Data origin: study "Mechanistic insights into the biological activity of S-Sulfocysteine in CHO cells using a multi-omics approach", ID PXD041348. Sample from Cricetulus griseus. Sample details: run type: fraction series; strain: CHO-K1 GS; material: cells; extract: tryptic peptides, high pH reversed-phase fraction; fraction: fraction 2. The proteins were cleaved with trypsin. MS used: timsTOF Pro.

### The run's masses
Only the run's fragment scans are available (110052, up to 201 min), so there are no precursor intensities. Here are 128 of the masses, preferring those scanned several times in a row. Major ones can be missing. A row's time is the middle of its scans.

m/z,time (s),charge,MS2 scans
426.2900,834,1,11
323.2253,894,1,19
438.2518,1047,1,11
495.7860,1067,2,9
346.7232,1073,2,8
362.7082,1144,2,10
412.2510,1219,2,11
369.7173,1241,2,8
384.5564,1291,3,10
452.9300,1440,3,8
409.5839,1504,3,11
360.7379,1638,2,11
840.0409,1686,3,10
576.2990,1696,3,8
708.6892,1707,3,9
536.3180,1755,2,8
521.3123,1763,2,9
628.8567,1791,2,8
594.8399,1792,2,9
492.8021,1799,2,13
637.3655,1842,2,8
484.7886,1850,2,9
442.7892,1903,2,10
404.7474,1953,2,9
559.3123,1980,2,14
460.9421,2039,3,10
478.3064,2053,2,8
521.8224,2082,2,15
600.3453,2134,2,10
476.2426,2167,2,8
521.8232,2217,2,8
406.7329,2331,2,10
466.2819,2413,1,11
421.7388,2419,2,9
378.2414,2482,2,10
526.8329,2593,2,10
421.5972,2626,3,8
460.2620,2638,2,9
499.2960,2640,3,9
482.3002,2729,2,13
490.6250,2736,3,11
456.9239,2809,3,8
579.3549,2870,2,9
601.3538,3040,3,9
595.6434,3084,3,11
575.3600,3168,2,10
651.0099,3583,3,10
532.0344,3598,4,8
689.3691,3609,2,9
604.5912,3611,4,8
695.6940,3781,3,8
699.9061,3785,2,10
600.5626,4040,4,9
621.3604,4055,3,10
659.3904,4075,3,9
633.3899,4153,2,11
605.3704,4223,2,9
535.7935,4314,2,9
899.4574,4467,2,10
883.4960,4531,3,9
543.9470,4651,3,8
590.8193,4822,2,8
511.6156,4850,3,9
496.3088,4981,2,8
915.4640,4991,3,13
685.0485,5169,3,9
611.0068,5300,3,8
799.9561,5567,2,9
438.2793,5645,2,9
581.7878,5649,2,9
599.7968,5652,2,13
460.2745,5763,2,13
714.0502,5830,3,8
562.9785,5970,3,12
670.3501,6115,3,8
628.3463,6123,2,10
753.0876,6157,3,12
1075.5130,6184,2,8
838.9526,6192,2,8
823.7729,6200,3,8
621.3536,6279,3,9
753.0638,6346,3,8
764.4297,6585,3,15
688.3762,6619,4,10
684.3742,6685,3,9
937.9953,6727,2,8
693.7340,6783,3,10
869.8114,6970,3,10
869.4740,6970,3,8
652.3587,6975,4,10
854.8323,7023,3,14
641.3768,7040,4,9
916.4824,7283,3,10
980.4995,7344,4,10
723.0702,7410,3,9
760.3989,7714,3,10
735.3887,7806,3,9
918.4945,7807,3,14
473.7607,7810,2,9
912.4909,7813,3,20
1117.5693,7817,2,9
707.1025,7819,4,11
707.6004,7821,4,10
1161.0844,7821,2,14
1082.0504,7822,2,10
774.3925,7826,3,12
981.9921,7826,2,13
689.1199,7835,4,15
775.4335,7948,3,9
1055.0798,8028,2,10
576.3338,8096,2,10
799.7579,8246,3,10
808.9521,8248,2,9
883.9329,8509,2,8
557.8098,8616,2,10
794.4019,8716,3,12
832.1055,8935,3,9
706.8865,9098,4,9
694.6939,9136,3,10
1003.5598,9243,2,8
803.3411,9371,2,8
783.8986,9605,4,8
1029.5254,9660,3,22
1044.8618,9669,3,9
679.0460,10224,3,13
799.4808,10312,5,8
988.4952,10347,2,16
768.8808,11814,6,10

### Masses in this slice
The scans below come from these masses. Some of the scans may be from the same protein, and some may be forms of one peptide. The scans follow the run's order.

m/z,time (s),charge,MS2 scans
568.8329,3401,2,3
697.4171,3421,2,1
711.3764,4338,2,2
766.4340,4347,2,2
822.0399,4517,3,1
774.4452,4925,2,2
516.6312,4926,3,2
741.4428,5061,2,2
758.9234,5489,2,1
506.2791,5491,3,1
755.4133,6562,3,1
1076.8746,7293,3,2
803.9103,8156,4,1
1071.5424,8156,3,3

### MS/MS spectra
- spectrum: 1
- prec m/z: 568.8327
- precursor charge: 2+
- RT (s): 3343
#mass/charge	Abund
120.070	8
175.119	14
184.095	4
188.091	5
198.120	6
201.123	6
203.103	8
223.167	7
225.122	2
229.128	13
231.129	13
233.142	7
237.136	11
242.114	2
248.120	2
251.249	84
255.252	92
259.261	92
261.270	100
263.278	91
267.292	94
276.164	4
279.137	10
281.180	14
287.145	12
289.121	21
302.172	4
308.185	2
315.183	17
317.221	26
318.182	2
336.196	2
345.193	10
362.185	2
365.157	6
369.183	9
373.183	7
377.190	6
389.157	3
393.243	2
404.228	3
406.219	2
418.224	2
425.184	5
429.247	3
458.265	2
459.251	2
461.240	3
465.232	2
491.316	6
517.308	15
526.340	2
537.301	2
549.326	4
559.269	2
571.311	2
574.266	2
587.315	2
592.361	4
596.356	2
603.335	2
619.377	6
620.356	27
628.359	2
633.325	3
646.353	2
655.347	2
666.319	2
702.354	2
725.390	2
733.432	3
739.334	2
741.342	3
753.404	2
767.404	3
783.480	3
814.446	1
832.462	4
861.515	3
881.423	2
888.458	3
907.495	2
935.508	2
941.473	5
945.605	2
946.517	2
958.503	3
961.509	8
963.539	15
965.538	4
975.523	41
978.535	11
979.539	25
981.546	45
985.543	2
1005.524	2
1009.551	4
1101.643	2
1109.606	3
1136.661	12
Ions assigned: 620.36 -> b3 | 517.31 -> y4 | 175.12 -> y1 | 1136.66 -> prec | 491.32 -> b2 | 276.16 -> y2 | 592.36 -> a3 | 733.43 -> b4 | 404.23 -> y3 | 861.52 -> b5 | 646.35 -> y5
ID: (tmtpro)-SVELQTR
Match confidence: probable, 90%
From: Golgi membrane protein 1 (LOC100772389, A0A8C2MS86)

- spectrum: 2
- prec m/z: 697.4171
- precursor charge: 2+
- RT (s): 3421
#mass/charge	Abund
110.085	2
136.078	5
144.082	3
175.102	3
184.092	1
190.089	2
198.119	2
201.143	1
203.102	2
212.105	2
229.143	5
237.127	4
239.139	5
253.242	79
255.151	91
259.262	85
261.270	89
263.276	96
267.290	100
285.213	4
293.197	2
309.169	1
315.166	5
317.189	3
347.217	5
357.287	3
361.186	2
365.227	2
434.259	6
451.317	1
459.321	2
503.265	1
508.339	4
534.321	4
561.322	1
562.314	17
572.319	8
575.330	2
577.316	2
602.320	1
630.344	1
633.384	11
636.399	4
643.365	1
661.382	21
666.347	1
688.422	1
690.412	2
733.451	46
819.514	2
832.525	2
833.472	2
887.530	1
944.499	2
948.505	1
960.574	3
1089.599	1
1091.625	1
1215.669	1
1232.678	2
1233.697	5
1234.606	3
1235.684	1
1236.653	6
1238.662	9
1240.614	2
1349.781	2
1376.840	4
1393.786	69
Ions assigned: 733.45 -> y4 | 661.38 -> b3 | 562.31 -> b2 | 633.38 -> a3 | 434.26 -> b1 | 508.34 -> y2 | 636.40 -> y3 | 534.32 -> a2 | 960.57 -> y6 | 832.53 -> y5 | 643.37 -> b3-H2O | 451.32 -> y1
ID: (tmtpro)-EQVPQGK(tmtpro)
Match confidence: probable, 90%
From: Golgi membrane protein 1 (LOC100772389, A0A8C2MS86)

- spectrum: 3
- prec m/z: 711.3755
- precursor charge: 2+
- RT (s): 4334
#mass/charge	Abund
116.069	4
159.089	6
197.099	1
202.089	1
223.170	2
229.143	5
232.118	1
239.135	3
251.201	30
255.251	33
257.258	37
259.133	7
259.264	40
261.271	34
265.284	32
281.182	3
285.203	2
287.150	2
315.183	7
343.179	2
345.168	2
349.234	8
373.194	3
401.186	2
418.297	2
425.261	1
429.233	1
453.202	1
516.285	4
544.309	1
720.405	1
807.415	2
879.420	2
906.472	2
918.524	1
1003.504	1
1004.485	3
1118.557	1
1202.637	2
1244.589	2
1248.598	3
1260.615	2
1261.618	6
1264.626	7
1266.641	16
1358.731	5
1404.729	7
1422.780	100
Ions assigned: 516.29 -> y5 | 906.47 -> b5 | 343.18 -> y3-NH3 | 418.30 -> b1
ID: (tmtpro)-LC(cam)VNDVGGQR
Match confidence: unlikely, 25%
From: Semaphorin-3E (H671_1g1322, A0A061IQS8), if the peptide is right

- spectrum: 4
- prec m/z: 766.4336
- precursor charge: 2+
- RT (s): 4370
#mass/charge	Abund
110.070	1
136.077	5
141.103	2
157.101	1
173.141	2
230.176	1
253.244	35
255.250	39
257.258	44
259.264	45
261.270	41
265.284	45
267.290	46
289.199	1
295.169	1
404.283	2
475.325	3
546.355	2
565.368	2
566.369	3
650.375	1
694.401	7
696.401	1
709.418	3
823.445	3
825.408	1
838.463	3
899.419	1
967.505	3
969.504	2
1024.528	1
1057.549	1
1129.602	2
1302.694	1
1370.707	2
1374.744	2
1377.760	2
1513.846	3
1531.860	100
Ions assigned: 1531.86 -> prec | 694.40 -> y4 | 136.08 -> imm(Y) | 475.33 -> b2 | 838.46 -> b5 | 967.51 -> b6 | 709.42 -> b4 | 823.45 -> y5 | 404.28 -> b1 | 969.50 -> y6-NH3 | 565.37 -> y3 | 546.36 -> b3 | 1024.53 -> b7 | 1057.55 -> y7
ID: (tmtpro)-VAAYEEGGK(tmtpro)
Match confidence: probable, 90%
From: 1-phosphatidylinositol 4,5-bisphosphate phosphodiesterase (Plcb1, A0A8C2MUM7)

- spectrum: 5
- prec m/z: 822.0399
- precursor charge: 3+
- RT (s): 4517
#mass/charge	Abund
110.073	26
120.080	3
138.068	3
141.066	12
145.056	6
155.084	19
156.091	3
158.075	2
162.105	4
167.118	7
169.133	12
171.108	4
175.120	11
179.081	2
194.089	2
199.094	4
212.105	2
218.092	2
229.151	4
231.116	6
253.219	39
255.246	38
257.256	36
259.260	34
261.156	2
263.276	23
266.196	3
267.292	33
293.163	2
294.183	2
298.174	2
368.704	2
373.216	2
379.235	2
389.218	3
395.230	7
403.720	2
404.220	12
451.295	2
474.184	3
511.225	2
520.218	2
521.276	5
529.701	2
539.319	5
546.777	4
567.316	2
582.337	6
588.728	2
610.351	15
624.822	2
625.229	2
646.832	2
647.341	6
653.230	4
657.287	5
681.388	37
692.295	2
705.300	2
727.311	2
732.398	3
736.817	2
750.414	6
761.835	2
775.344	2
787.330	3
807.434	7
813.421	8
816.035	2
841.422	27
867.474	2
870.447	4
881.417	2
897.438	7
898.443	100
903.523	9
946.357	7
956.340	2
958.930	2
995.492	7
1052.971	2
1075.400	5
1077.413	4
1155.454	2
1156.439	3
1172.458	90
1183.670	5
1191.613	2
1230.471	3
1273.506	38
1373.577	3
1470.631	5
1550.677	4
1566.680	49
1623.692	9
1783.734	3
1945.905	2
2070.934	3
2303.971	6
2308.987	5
Ions assigned: 898.44 -> b6 | 1172.46 -> y9 | 1566.68 -> y13 | 1273.51 -> y10 | 681.39 -> b4 | 841.42 -> b5 | 110.07 -> imm(H) | 610.35 -> b3 | 175.12 -> y1 | 1623.69 -> y14 | 813.42 -> a5 | 995.49 -> b7 | 395.23 -> int. PPVT | 946.36 -> y7 | 539.32 -> b2 | 1075.40 -> y8 | 657.29 -> y5 | 870.45 -> a6 | 120.08 -> imm(F) | 1783.73 -> y15 | 816.04 -> prec-H2O+++ | 1191.61 -> b9 | 298.17 -> int. PVT | 529.70 -> y8-NH3++ | 1052.97 -> b16++ | 294.18 -> int. PPV
ID: (tmtpro)-FSAAC(cam)GPPVTPEC(cam)EHC(cam)GQR
Match confidence: confident, 99%
From: tRNA (guanine(26)-N(2))-dimethyltransferase (H671_3g9520, A0A061IFK6)

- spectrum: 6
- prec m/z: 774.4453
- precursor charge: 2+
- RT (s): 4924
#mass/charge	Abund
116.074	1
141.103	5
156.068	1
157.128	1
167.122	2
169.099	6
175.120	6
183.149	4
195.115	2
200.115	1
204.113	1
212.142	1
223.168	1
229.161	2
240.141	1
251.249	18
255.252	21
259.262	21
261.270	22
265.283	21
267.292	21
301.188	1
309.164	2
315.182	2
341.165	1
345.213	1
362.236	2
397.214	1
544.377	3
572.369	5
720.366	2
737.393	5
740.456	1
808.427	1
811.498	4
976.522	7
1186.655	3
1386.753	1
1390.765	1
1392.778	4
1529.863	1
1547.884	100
Ions assigned: 1547.88 -> prec | 976.52 -> y10 | 175.12 -> y1 | 572.37 -> b3 | 737.39 -> y7 | 811.50 -> b6 | 544.38 -> a3 | 1186.66 -> y12 | 720.37 -> y7-NH3 | 362.24 -> b1 | 740.46 -> b5 | 808.43 -> y8
ID: (tmtpro)-GPLPAAPPAAPER
Match confidence: probable, 90%
From: Reticulon (Rtn4, A0A8C2M971)

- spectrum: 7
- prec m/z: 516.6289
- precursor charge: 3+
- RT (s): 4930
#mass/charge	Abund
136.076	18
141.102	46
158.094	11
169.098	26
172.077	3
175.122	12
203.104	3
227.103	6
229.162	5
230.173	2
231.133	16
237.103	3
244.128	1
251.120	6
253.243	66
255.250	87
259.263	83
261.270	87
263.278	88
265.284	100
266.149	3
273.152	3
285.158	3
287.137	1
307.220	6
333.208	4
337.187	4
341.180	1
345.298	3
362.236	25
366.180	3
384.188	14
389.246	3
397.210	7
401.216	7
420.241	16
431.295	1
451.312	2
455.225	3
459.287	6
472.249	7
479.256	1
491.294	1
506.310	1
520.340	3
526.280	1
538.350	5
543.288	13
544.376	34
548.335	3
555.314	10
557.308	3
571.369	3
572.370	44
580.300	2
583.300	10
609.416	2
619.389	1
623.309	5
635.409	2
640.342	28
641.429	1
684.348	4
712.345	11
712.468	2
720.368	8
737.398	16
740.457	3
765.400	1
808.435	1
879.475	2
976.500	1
Same neutral mass as scan 6, at another charge and at about the same time. Recurring here: that scan's b1, b3, b5, y1, y7 and y8.
Ions assigned: 572.37 -> b3 | 544.38 -> a3 | 640.34 -> y6 | 362.24 -> b1 | 737.40 -> y7 | 384.19 -> y3-NH3 | 543.29 -> y5 | 175.12 -> y1 | 158.09 -> y1-NH3 | 720.37 -> y7-NH3 | 401.22 -> y3 | 472.25 -> y4 | 459.29 -> b2 | 623.31 -> y6-NH3 | 337.19 -> int. PAAP | 455.23 -> y4-NH3 | 740.46 -> b5 | 266.15 -> int. APP | 879.48 -> y9 | 712.47 -> a5 | 287.14 -> y2-NH3 | 431.30 -> a2 | 808.44 -> y8
ID: (tmtpro)-GPLPAAPPAAPER
Match confidence: probable, 90%
From: Reticulon (Rtn4, A0A8C2M971)

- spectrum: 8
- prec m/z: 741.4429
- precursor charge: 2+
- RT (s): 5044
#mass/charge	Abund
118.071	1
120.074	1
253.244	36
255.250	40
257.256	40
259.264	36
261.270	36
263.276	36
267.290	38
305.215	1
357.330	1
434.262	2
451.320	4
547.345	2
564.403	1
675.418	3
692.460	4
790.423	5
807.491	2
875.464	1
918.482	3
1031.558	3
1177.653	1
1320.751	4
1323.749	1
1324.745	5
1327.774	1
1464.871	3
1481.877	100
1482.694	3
Ions assigned: 1481.88 -> prec | 790.42 -> b4 | 692.46 -> y3 | 451.32 -> y1 | 918.48 -> b5 | 1031.56 -> b6 | 434.26 -> b1 | 547.35 -> b2 | 807.49 -> y4 | 564.40 -> y2 | 305.22 -> cleaved tag
ID: (tmtpro)-ELQDQLK(tmtpro)
Match confidence: probable, 90%
From: Golgi membrane protein 1 (LOC100772389, A0A8C2MS86)

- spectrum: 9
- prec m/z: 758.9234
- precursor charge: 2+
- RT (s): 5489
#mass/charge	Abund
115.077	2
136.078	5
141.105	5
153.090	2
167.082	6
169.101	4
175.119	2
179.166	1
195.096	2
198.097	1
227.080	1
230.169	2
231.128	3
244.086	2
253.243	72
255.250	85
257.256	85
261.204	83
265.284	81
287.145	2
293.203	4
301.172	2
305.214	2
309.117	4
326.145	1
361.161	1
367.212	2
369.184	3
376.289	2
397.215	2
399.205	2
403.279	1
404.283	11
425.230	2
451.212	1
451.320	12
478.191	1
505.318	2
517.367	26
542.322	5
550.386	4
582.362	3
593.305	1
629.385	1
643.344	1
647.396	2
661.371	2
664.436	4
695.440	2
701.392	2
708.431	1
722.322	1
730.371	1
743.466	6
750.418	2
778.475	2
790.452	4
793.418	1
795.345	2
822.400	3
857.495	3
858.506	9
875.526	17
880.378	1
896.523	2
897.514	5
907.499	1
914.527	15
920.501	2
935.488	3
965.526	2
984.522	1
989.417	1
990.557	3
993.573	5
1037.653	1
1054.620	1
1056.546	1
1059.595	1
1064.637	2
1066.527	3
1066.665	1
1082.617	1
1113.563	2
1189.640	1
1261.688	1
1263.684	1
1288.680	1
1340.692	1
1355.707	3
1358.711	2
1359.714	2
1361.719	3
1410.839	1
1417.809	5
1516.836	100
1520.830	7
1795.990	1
Ions assigned: 1516.84 -> prec | 451.32 -> y1 | 404.28 -> b1 | 582.36 -> y2 | 822.40 -> b4 | 1066.53 -> b6 | 935.49 -> b5 | 1113.56 -> y6 | 305.21 -> cleaved tag | 376.29 -> a1 | 750.42 -> prec-NH3++ | 695.44 -> y3 | 984.52 -> y5
ID: (tmtpro)-VEEC(cam)IMK(tmtpro)
Match confidence: probable, 90%
From: Semaphorin-3E (H671_1g1322, A0A061IQS8)
Further peaks fit a co-eluting peptide: (tmtpro)-VIPENGPAAQDPNNVK(tmtpro) (3+, m/z 757.76): 517.37 -> b2 | 550.39 -> y2 | 664.44 -> y3 | 743.47 -> b4 | 778.48 -> y4 | 875.53 -> y5 | 914.53 -> b6 | 990.56 -> y6 | 1082.62 -> b8

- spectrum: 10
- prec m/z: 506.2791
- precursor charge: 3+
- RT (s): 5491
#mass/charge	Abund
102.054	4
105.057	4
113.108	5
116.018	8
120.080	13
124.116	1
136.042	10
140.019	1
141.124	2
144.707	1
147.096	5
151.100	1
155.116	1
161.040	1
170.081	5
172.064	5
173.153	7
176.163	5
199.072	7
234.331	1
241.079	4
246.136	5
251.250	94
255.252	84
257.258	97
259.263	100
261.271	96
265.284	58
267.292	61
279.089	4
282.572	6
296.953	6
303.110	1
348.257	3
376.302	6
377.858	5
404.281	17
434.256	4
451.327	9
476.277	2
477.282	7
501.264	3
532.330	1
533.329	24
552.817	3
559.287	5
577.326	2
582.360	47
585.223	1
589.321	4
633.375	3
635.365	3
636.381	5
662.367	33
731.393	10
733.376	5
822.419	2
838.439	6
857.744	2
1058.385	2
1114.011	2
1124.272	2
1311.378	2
Same neutral mass as scan 9, in a different charge state and at about the same time. The peaks in common include scan 9's b1, y1 and y2.
Ions assigned: 582.36 -> y2 | 662.37 -> b3 | 533.33 -> b2 | 404.28 -> b1 | 451.33 -> y1 | 838.44 -> y4-NH3 | 102.05 -> imm(E)
ID: (tmtpro)-VEEC(cam)IMK(tmtpro)
Match confidence: probable, 90%
From: Semaphorin-3E (H671_1g1322, A0A061IQS8)

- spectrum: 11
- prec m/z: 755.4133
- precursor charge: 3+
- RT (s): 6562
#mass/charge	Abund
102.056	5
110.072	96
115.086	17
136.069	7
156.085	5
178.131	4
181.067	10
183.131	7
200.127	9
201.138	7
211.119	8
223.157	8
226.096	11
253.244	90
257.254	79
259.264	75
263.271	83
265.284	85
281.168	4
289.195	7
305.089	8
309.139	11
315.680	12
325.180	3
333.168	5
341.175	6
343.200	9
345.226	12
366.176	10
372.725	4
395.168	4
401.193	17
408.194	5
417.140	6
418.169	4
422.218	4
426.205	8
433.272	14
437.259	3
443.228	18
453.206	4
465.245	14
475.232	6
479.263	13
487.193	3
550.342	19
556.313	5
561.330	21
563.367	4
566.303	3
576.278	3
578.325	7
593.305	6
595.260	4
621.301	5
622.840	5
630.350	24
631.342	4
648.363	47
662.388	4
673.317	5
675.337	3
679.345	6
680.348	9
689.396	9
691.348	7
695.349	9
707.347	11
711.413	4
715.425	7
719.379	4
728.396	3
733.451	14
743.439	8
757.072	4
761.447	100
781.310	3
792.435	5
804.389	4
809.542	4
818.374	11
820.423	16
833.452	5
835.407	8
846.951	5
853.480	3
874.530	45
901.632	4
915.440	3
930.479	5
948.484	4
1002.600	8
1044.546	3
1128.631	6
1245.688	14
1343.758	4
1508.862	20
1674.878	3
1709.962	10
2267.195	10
Ions assigned: 761.45 -> b4 | 110.07 -> imm(H) | 648.36 -> b3 | 874.53 -> b5 | 630.35 -> b3-H2O | 561.33 -> b2 | 443.23 -> y4 | 433.27 -> b1 | 733.45 -> a4 | 465.25 -> int. VEVH | 479.26 -> int. EVHI | 366.18 -> int. EVH | 743.44 -> b4-H2O | 792.44 -> y7 | 102.06 -> imm(E) | 556.31 -> y5 | 631.34 -> b3-NH3 | 1343.76 -> b9
ID: (tmtpro)-QQSLIQNQVEVHIPQQA
Match confidence: confident, 99%
From: Golgi membrane protein 1 (LOC100772389, A0A8C2MS86)

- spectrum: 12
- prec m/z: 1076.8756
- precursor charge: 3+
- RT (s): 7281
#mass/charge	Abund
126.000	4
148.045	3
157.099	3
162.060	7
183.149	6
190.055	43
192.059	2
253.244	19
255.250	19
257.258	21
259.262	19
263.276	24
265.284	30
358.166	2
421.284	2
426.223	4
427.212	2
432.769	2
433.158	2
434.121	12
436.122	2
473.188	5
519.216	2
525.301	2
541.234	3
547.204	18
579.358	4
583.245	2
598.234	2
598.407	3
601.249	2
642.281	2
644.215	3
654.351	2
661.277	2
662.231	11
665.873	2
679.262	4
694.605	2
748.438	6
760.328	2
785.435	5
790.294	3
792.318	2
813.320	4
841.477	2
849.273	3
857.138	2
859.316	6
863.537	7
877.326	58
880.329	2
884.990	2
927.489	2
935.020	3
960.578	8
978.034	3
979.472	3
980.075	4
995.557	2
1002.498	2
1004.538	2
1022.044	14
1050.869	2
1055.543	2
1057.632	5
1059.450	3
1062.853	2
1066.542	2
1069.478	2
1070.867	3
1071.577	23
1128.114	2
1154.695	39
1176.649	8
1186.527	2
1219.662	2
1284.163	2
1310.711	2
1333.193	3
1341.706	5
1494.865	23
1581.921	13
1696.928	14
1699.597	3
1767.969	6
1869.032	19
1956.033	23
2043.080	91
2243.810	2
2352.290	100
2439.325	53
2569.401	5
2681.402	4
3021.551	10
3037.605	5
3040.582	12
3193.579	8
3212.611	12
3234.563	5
Ions assigned: 2352.29 -> y20 | 2043.08 -> y17 | 877.33 -> b7 | 2439.33 -> y21 | 190.06 -> b1 | 1154.70 -> y8 | 1494.87 -> y11 | 1071.58 -> y18++ | 1956.03 -> y16 | 1869.03 -> y15 | 547.20 -> b4 | 1696.93 -> y13 | 1022.04 -> y17++ | 1581.92 -> y12 | 434.12 -> b3 | 662.23 -> b5 | 3021.55 -> y26-H2O | 1176.65 -> y20++ | 960.58 -> y6 | 863.54 -> y5 | 162.06 -> a1 | 1767.97 -> y14 | 859.32 -> b7-H2O | 1057.63 -> y7 | 1341.71 -> y23++ | 473.19 -> int. EDLD | 813.32 -> b7-CH4SO | 1333.19 -> y23-NH3++ | 1070.87 -> prec-H2O+++ | 935.02 -> y15++ | 790.29 -> b6 | 644.22 -> b5-H2O | 1128.11 -> y19++ | 598.23 -> b5-CH4SO | 1055.54 -> prec-CH4SO+++ | 1186.53 -> b10
ID: (ac)-M(ox)EDLDQSPLVSSTADSPSRPPPPPAFK(tmtpro)
Match confidence: confident, 99%
From: Reticulon (Rtn4, A0A8C2M971)

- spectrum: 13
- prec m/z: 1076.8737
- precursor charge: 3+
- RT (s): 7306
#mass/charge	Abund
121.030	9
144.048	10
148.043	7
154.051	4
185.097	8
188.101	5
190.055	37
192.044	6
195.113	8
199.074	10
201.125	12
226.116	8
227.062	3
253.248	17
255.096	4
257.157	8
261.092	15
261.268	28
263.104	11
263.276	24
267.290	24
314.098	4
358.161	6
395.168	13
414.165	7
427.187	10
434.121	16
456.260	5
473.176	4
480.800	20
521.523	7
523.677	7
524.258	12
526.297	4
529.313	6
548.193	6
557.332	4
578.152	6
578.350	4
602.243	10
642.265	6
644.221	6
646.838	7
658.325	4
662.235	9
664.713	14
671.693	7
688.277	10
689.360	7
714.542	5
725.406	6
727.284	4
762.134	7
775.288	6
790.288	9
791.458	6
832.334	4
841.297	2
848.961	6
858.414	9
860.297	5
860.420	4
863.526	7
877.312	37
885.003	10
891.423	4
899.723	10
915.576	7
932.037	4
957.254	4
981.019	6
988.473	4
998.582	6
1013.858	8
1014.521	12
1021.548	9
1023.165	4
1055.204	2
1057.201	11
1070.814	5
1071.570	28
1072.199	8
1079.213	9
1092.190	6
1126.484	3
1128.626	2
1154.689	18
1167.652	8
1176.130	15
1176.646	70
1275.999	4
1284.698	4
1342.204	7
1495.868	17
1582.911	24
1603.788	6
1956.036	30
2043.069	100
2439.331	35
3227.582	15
Same precursor as scan 12 and at about the same time. The peaks in common include that scan's b7, y5, y8, y16, y17, y18++, y20++ and y21.
Ions assigned: 2043.07 -> y17 | 1176.65 -> y20++ | 877.31 -> b7 | 190.06 -> b1 | 2439.33 -> y21 | 1956.04 -> y16 | 1071.57 -> y18++ | 480.80 -> y6++ | 1154.69 -> y8 | 434.12 -> b3 | 790.29 -> b6 | 662.24 -> b5 | 195.11 -> int. PP | 1013.86 -> y26+++ | 1167.65 -> y20-H2O++ | 863.53 -> y5 | 644.22 -> b5-H2O | 791.46 -> y12++ | 529.31 -> y7++ | 848.96 -> y13++ | 358.16 -> int. EDL | 860.30 -> b7-NH3 | 255.10 -> b2-CH4SO | 1126.48 -> b21-NH3++
ID: (ac)-M(ox)EDLDQSPLVSSTADSPSRPPPPPAFK(tmtpro)
Match confidence: confident, 99%
From: Reticulon (Rtn4, A0A8C2M971)

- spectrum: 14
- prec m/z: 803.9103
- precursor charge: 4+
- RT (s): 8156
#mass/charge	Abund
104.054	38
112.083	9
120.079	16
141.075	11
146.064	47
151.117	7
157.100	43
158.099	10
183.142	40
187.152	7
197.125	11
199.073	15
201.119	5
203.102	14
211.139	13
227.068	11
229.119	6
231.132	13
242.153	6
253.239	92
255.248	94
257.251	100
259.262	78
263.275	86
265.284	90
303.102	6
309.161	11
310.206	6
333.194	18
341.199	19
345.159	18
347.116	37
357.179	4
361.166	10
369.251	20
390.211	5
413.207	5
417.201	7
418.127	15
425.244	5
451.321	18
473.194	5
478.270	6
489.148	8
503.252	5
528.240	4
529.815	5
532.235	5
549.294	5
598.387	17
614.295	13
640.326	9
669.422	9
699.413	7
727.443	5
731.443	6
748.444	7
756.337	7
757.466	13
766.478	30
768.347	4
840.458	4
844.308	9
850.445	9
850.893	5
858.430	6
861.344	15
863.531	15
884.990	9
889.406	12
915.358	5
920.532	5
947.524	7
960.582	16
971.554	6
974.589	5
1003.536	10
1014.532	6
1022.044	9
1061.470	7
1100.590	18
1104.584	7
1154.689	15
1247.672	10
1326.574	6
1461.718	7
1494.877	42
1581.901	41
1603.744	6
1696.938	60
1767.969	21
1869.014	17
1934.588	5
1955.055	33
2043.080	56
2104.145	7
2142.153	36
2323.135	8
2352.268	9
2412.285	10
Against scan 13, the neutral mass is about 15.99 Da lighter. Shared peaks include scan 13's y5, y8 and y17. Shifted by that mass: scan 13's b3 to 418.13.
Ions assigned: 1696.94 -> y13 | 2043.08 -> y17 | 146.06 -> a1 | 1494.88 -> y11 | 1581.90 -> y12 | 104.05 -> imm(M) | 2142.15 -> y18 | 766.48 -> y4 | 1767.97 -> y14 | 451.32 -> y1 | 1869.01 -> y15 | 598.39 -> y2 | 960.58 -> y6 | 120.08 -> imm(F) | 418.13 -> b3 | 1154.69 -> y8 | 863.53 -> y5 | 669.42 -> y3 | 844.31 -> b7-NH3 | 1022.04 -> y17++ | 2352.27 -> y20 | 699.41 -> y10++ | 303.10 -> b2 | 1326.57 -> b12-H2O | 840.46 -> y13-NH3++ | 357.18 -> int. LDQ
ID: (ac)-MEDLDQSPLVSSTADSPSRPPPPPAFK(tmtpro)
Match confidence: confident, 99%
From: Reticulon (Rtn4, A0A8C2M971)

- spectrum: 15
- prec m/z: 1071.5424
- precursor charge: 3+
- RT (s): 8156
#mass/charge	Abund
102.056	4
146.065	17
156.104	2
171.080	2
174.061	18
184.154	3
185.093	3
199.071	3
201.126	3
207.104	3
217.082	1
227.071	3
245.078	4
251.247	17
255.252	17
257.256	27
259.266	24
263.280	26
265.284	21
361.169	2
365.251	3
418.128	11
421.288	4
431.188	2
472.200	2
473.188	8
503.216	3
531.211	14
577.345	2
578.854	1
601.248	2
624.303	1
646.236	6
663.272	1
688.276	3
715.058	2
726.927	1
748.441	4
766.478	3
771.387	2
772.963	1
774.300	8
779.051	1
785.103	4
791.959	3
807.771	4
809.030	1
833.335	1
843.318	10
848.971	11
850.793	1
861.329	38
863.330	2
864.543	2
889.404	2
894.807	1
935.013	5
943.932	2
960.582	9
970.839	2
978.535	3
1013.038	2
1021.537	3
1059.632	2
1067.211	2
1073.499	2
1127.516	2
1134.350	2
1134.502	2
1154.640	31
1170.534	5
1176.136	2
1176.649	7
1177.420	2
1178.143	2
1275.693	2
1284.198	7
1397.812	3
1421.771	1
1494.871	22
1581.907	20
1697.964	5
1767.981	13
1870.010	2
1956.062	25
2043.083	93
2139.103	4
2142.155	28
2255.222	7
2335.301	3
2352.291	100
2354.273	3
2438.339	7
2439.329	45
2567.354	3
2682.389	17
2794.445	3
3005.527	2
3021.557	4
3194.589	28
Same neutral mass as scan 14, in a different charge state and at about the same time. Recurring here: scan 14's y4, y6, y11, y12, y14, y17, y18 and y20.
Ions assigned: 2352.29 -> y20 | 2043.08 -> y17 | 2439.33 -> y21 | 861.33 -> b7 | 2142.16 -> y18 | 1956.06 -> y16 | 1494.87 -> y11 | 1581.91 -> y12 | 174.06 -> b1 | 146.07 -> a1 | 2682.39 -> y23 | 531.21 -> b4 | 1767.98 -> y14 | 418.13 -> b3 | 848.97 -> y13++ | 843.32 -> b7-H2O | 960.58 -> y6 | 473.19 -> int. EDLD | 774.30 -> b6 | 2255.22 -> y19 | 1176.65 -> y20++ | 1284.20 -> y22++ | 646.24 -> b5 | 935.01 -> y15++ | 1170.53 -> b10 | 245.08 -> int. ED | 3021.56 -> y26-H2O | 102.06 -> imm(E) | 766.48 -> y4 | 1397.81 -> y10 | 185.09 -> int. SP | 2567.35 -> y22 | 978.54 -> y16++ | 503.22 -> a4 | 1275.69 -> y22-NH3++ | 472.20 -> int. DLDQ | 1013.04 -> y17-H2O++ | 970.84 -> y25+++ | 217.08 -> int. ED-CO | 833.34 -> a7
ID: (ac)-MEDLDQSPLVSSTADSPSRPPPPPAFK(tmtpro)
Match confidence: confident, 99%
From: Reticulon (Rtn4, A0A8C2M971)

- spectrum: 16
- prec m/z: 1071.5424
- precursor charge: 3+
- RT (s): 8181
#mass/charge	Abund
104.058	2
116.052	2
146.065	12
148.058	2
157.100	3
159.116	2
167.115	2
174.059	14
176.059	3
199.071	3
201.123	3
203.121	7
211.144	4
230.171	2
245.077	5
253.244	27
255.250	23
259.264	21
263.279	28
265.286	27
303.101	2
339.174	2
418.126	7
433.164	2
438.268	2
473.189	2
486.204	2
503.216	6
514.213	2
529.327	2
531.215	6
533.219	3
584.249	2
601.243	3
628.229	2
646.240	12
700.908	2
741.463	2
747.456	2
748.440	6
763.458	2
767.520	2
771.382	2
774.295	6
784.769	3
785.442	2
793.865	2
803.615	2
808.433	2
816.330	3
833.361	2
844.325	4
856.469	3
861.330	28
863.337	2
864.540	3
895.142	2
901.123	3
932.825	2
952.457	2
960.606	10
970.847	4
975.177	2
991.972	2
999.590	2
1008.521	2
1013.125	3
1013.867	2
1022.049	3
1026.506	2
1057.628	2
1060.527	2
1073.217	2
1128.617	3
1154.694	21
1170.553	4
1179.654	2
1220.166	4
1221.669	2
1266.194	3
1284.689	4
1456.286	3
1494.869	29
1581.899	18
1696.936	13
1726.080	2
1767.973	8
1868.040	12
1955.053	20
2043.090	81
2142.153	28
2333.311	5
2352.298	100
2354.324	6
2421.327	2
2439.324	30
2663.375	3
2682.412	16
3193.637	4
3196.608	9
Same precursor as scan 15 and at about the same time. Shared peaks include that scan's y12, y14, y17, y18, y20, y21, y23 and y25+++.
Ions assigned: 2352.30 -> y20 | 2043.09 -> y17 | 2439.32 -> y21 | 1494.87 -> y11 | 861.33 -> b7 | 2142.15 -> y18 | 1154.69 -> y8 | 1581.90 -> y12 | 2682.41 -> y23 | 174.06 -> b1 | 1696.94 -> y13 | 646.24 -> b5 | 146.07 -> a1 | 1767.97 -> y14 | 418.13 -> b3 | 531.22 -> b4 | 503.22 -> a4 | 774.30 -> b6 | 245.08 -> int. ED | 1220.17 -> y21++ | 970.85 -> y25+++ | 1170.55 -> b10 | 211.14 -> int. PL | 1022.05 -> y17++ | 473.19 -> int. EDLD | 2421.33 -> y21-H2O | 628.23 -> b5-H2O | 529.33 -> y7++ | 303.10 -> b2 | 1057.63 -> y7
ID: (ac)-MEDLDQSPLVSSTADSPSRPPPPPAFK(tmtpro)
Match confidence: confident, 99%
From: Reticulon (Rtn4, A0A8C2M971)

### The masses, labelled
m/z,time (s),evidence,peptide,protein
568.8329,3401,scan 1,(tmtpro)-SVELQTR,Golgi membrane protein 1 (A0A8C2MS86)
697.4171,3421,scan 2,(tmtpro)-EQVPQGK(tmtpro),Golgi membrane protein 1 (A0A8C2MS86)
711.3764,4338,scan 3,(tmtpro)-LC(cam)VNDVGGQR (only a guess),"Semaphorin-3E (A0A061IQS8), if the peptide is right"
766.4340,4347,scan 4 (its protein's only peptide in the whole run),(tmtpro)-VAAYEEGGK(tmtpro),Plcb1 (rests on one peptide)
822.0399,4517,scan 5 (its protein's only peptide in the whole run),(tmtpro)-FSAAC(cam)GPPVTPEC(cam)EHC(cam)GQR,tRNA (guanine(26)-N(2))-dimethyltransferase (A0A061IFK6) (rests on one peptide)
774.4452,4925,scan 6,(tmtpro)-GPLPAAPPAAPER,Rtn4
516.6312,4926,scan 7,(tmtpro)-GPLPAAPPAAPER,Rtn4
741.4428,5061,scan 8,(tmtpro)-ELQDQLK(tmtpro),Golgi membrane protein 1 (A0A8C2MS86)
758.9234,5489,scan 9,(tmtpro)-VEEC(cam)IMK(tmtpro),Semaphorin-3E (A0A061IQS8)
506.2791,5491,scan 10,(tmtpro)-VEEC(cam)IMK(tmtpro),Semaphorin-3E (A0A061IQS8)
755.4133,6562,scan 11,(tmtpro)-QQSLIQNQVEVHIPQQA,Golgi membrane protein 1 (A0A8C2MS86)
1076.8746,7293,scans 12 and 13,(ac)-M(ox)EDLDQSPLVSSTADSPSRPPPPPAFK(tmtpro),Rtn4
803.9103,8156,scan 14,(ac)-MEDLDQSPLVSSTADSPSRPPPPPAFK(tmtpro),Rtn4
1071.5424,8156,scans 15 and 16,(ac)-MEDLDQSPLVSSTADSPSRPPPPPAFK(tmtpro),Rtn4

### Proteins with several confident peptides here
- Scans 1, 2, 8 and 11: 4 peptides of Golgi membrane protein 1 (LOC100772389, A0A8C2MS86). These scans cover residues 39-45, 119-125, 215-221 and 377-393 of its 393 residues.
- Scans 6, 7, 12, 13, 14, 15 and 16: 2 peptides of Reticulon (Rtn4, A0A8C2M971). These scans cover residues 1-27 and 94-106 of its 1172 residues.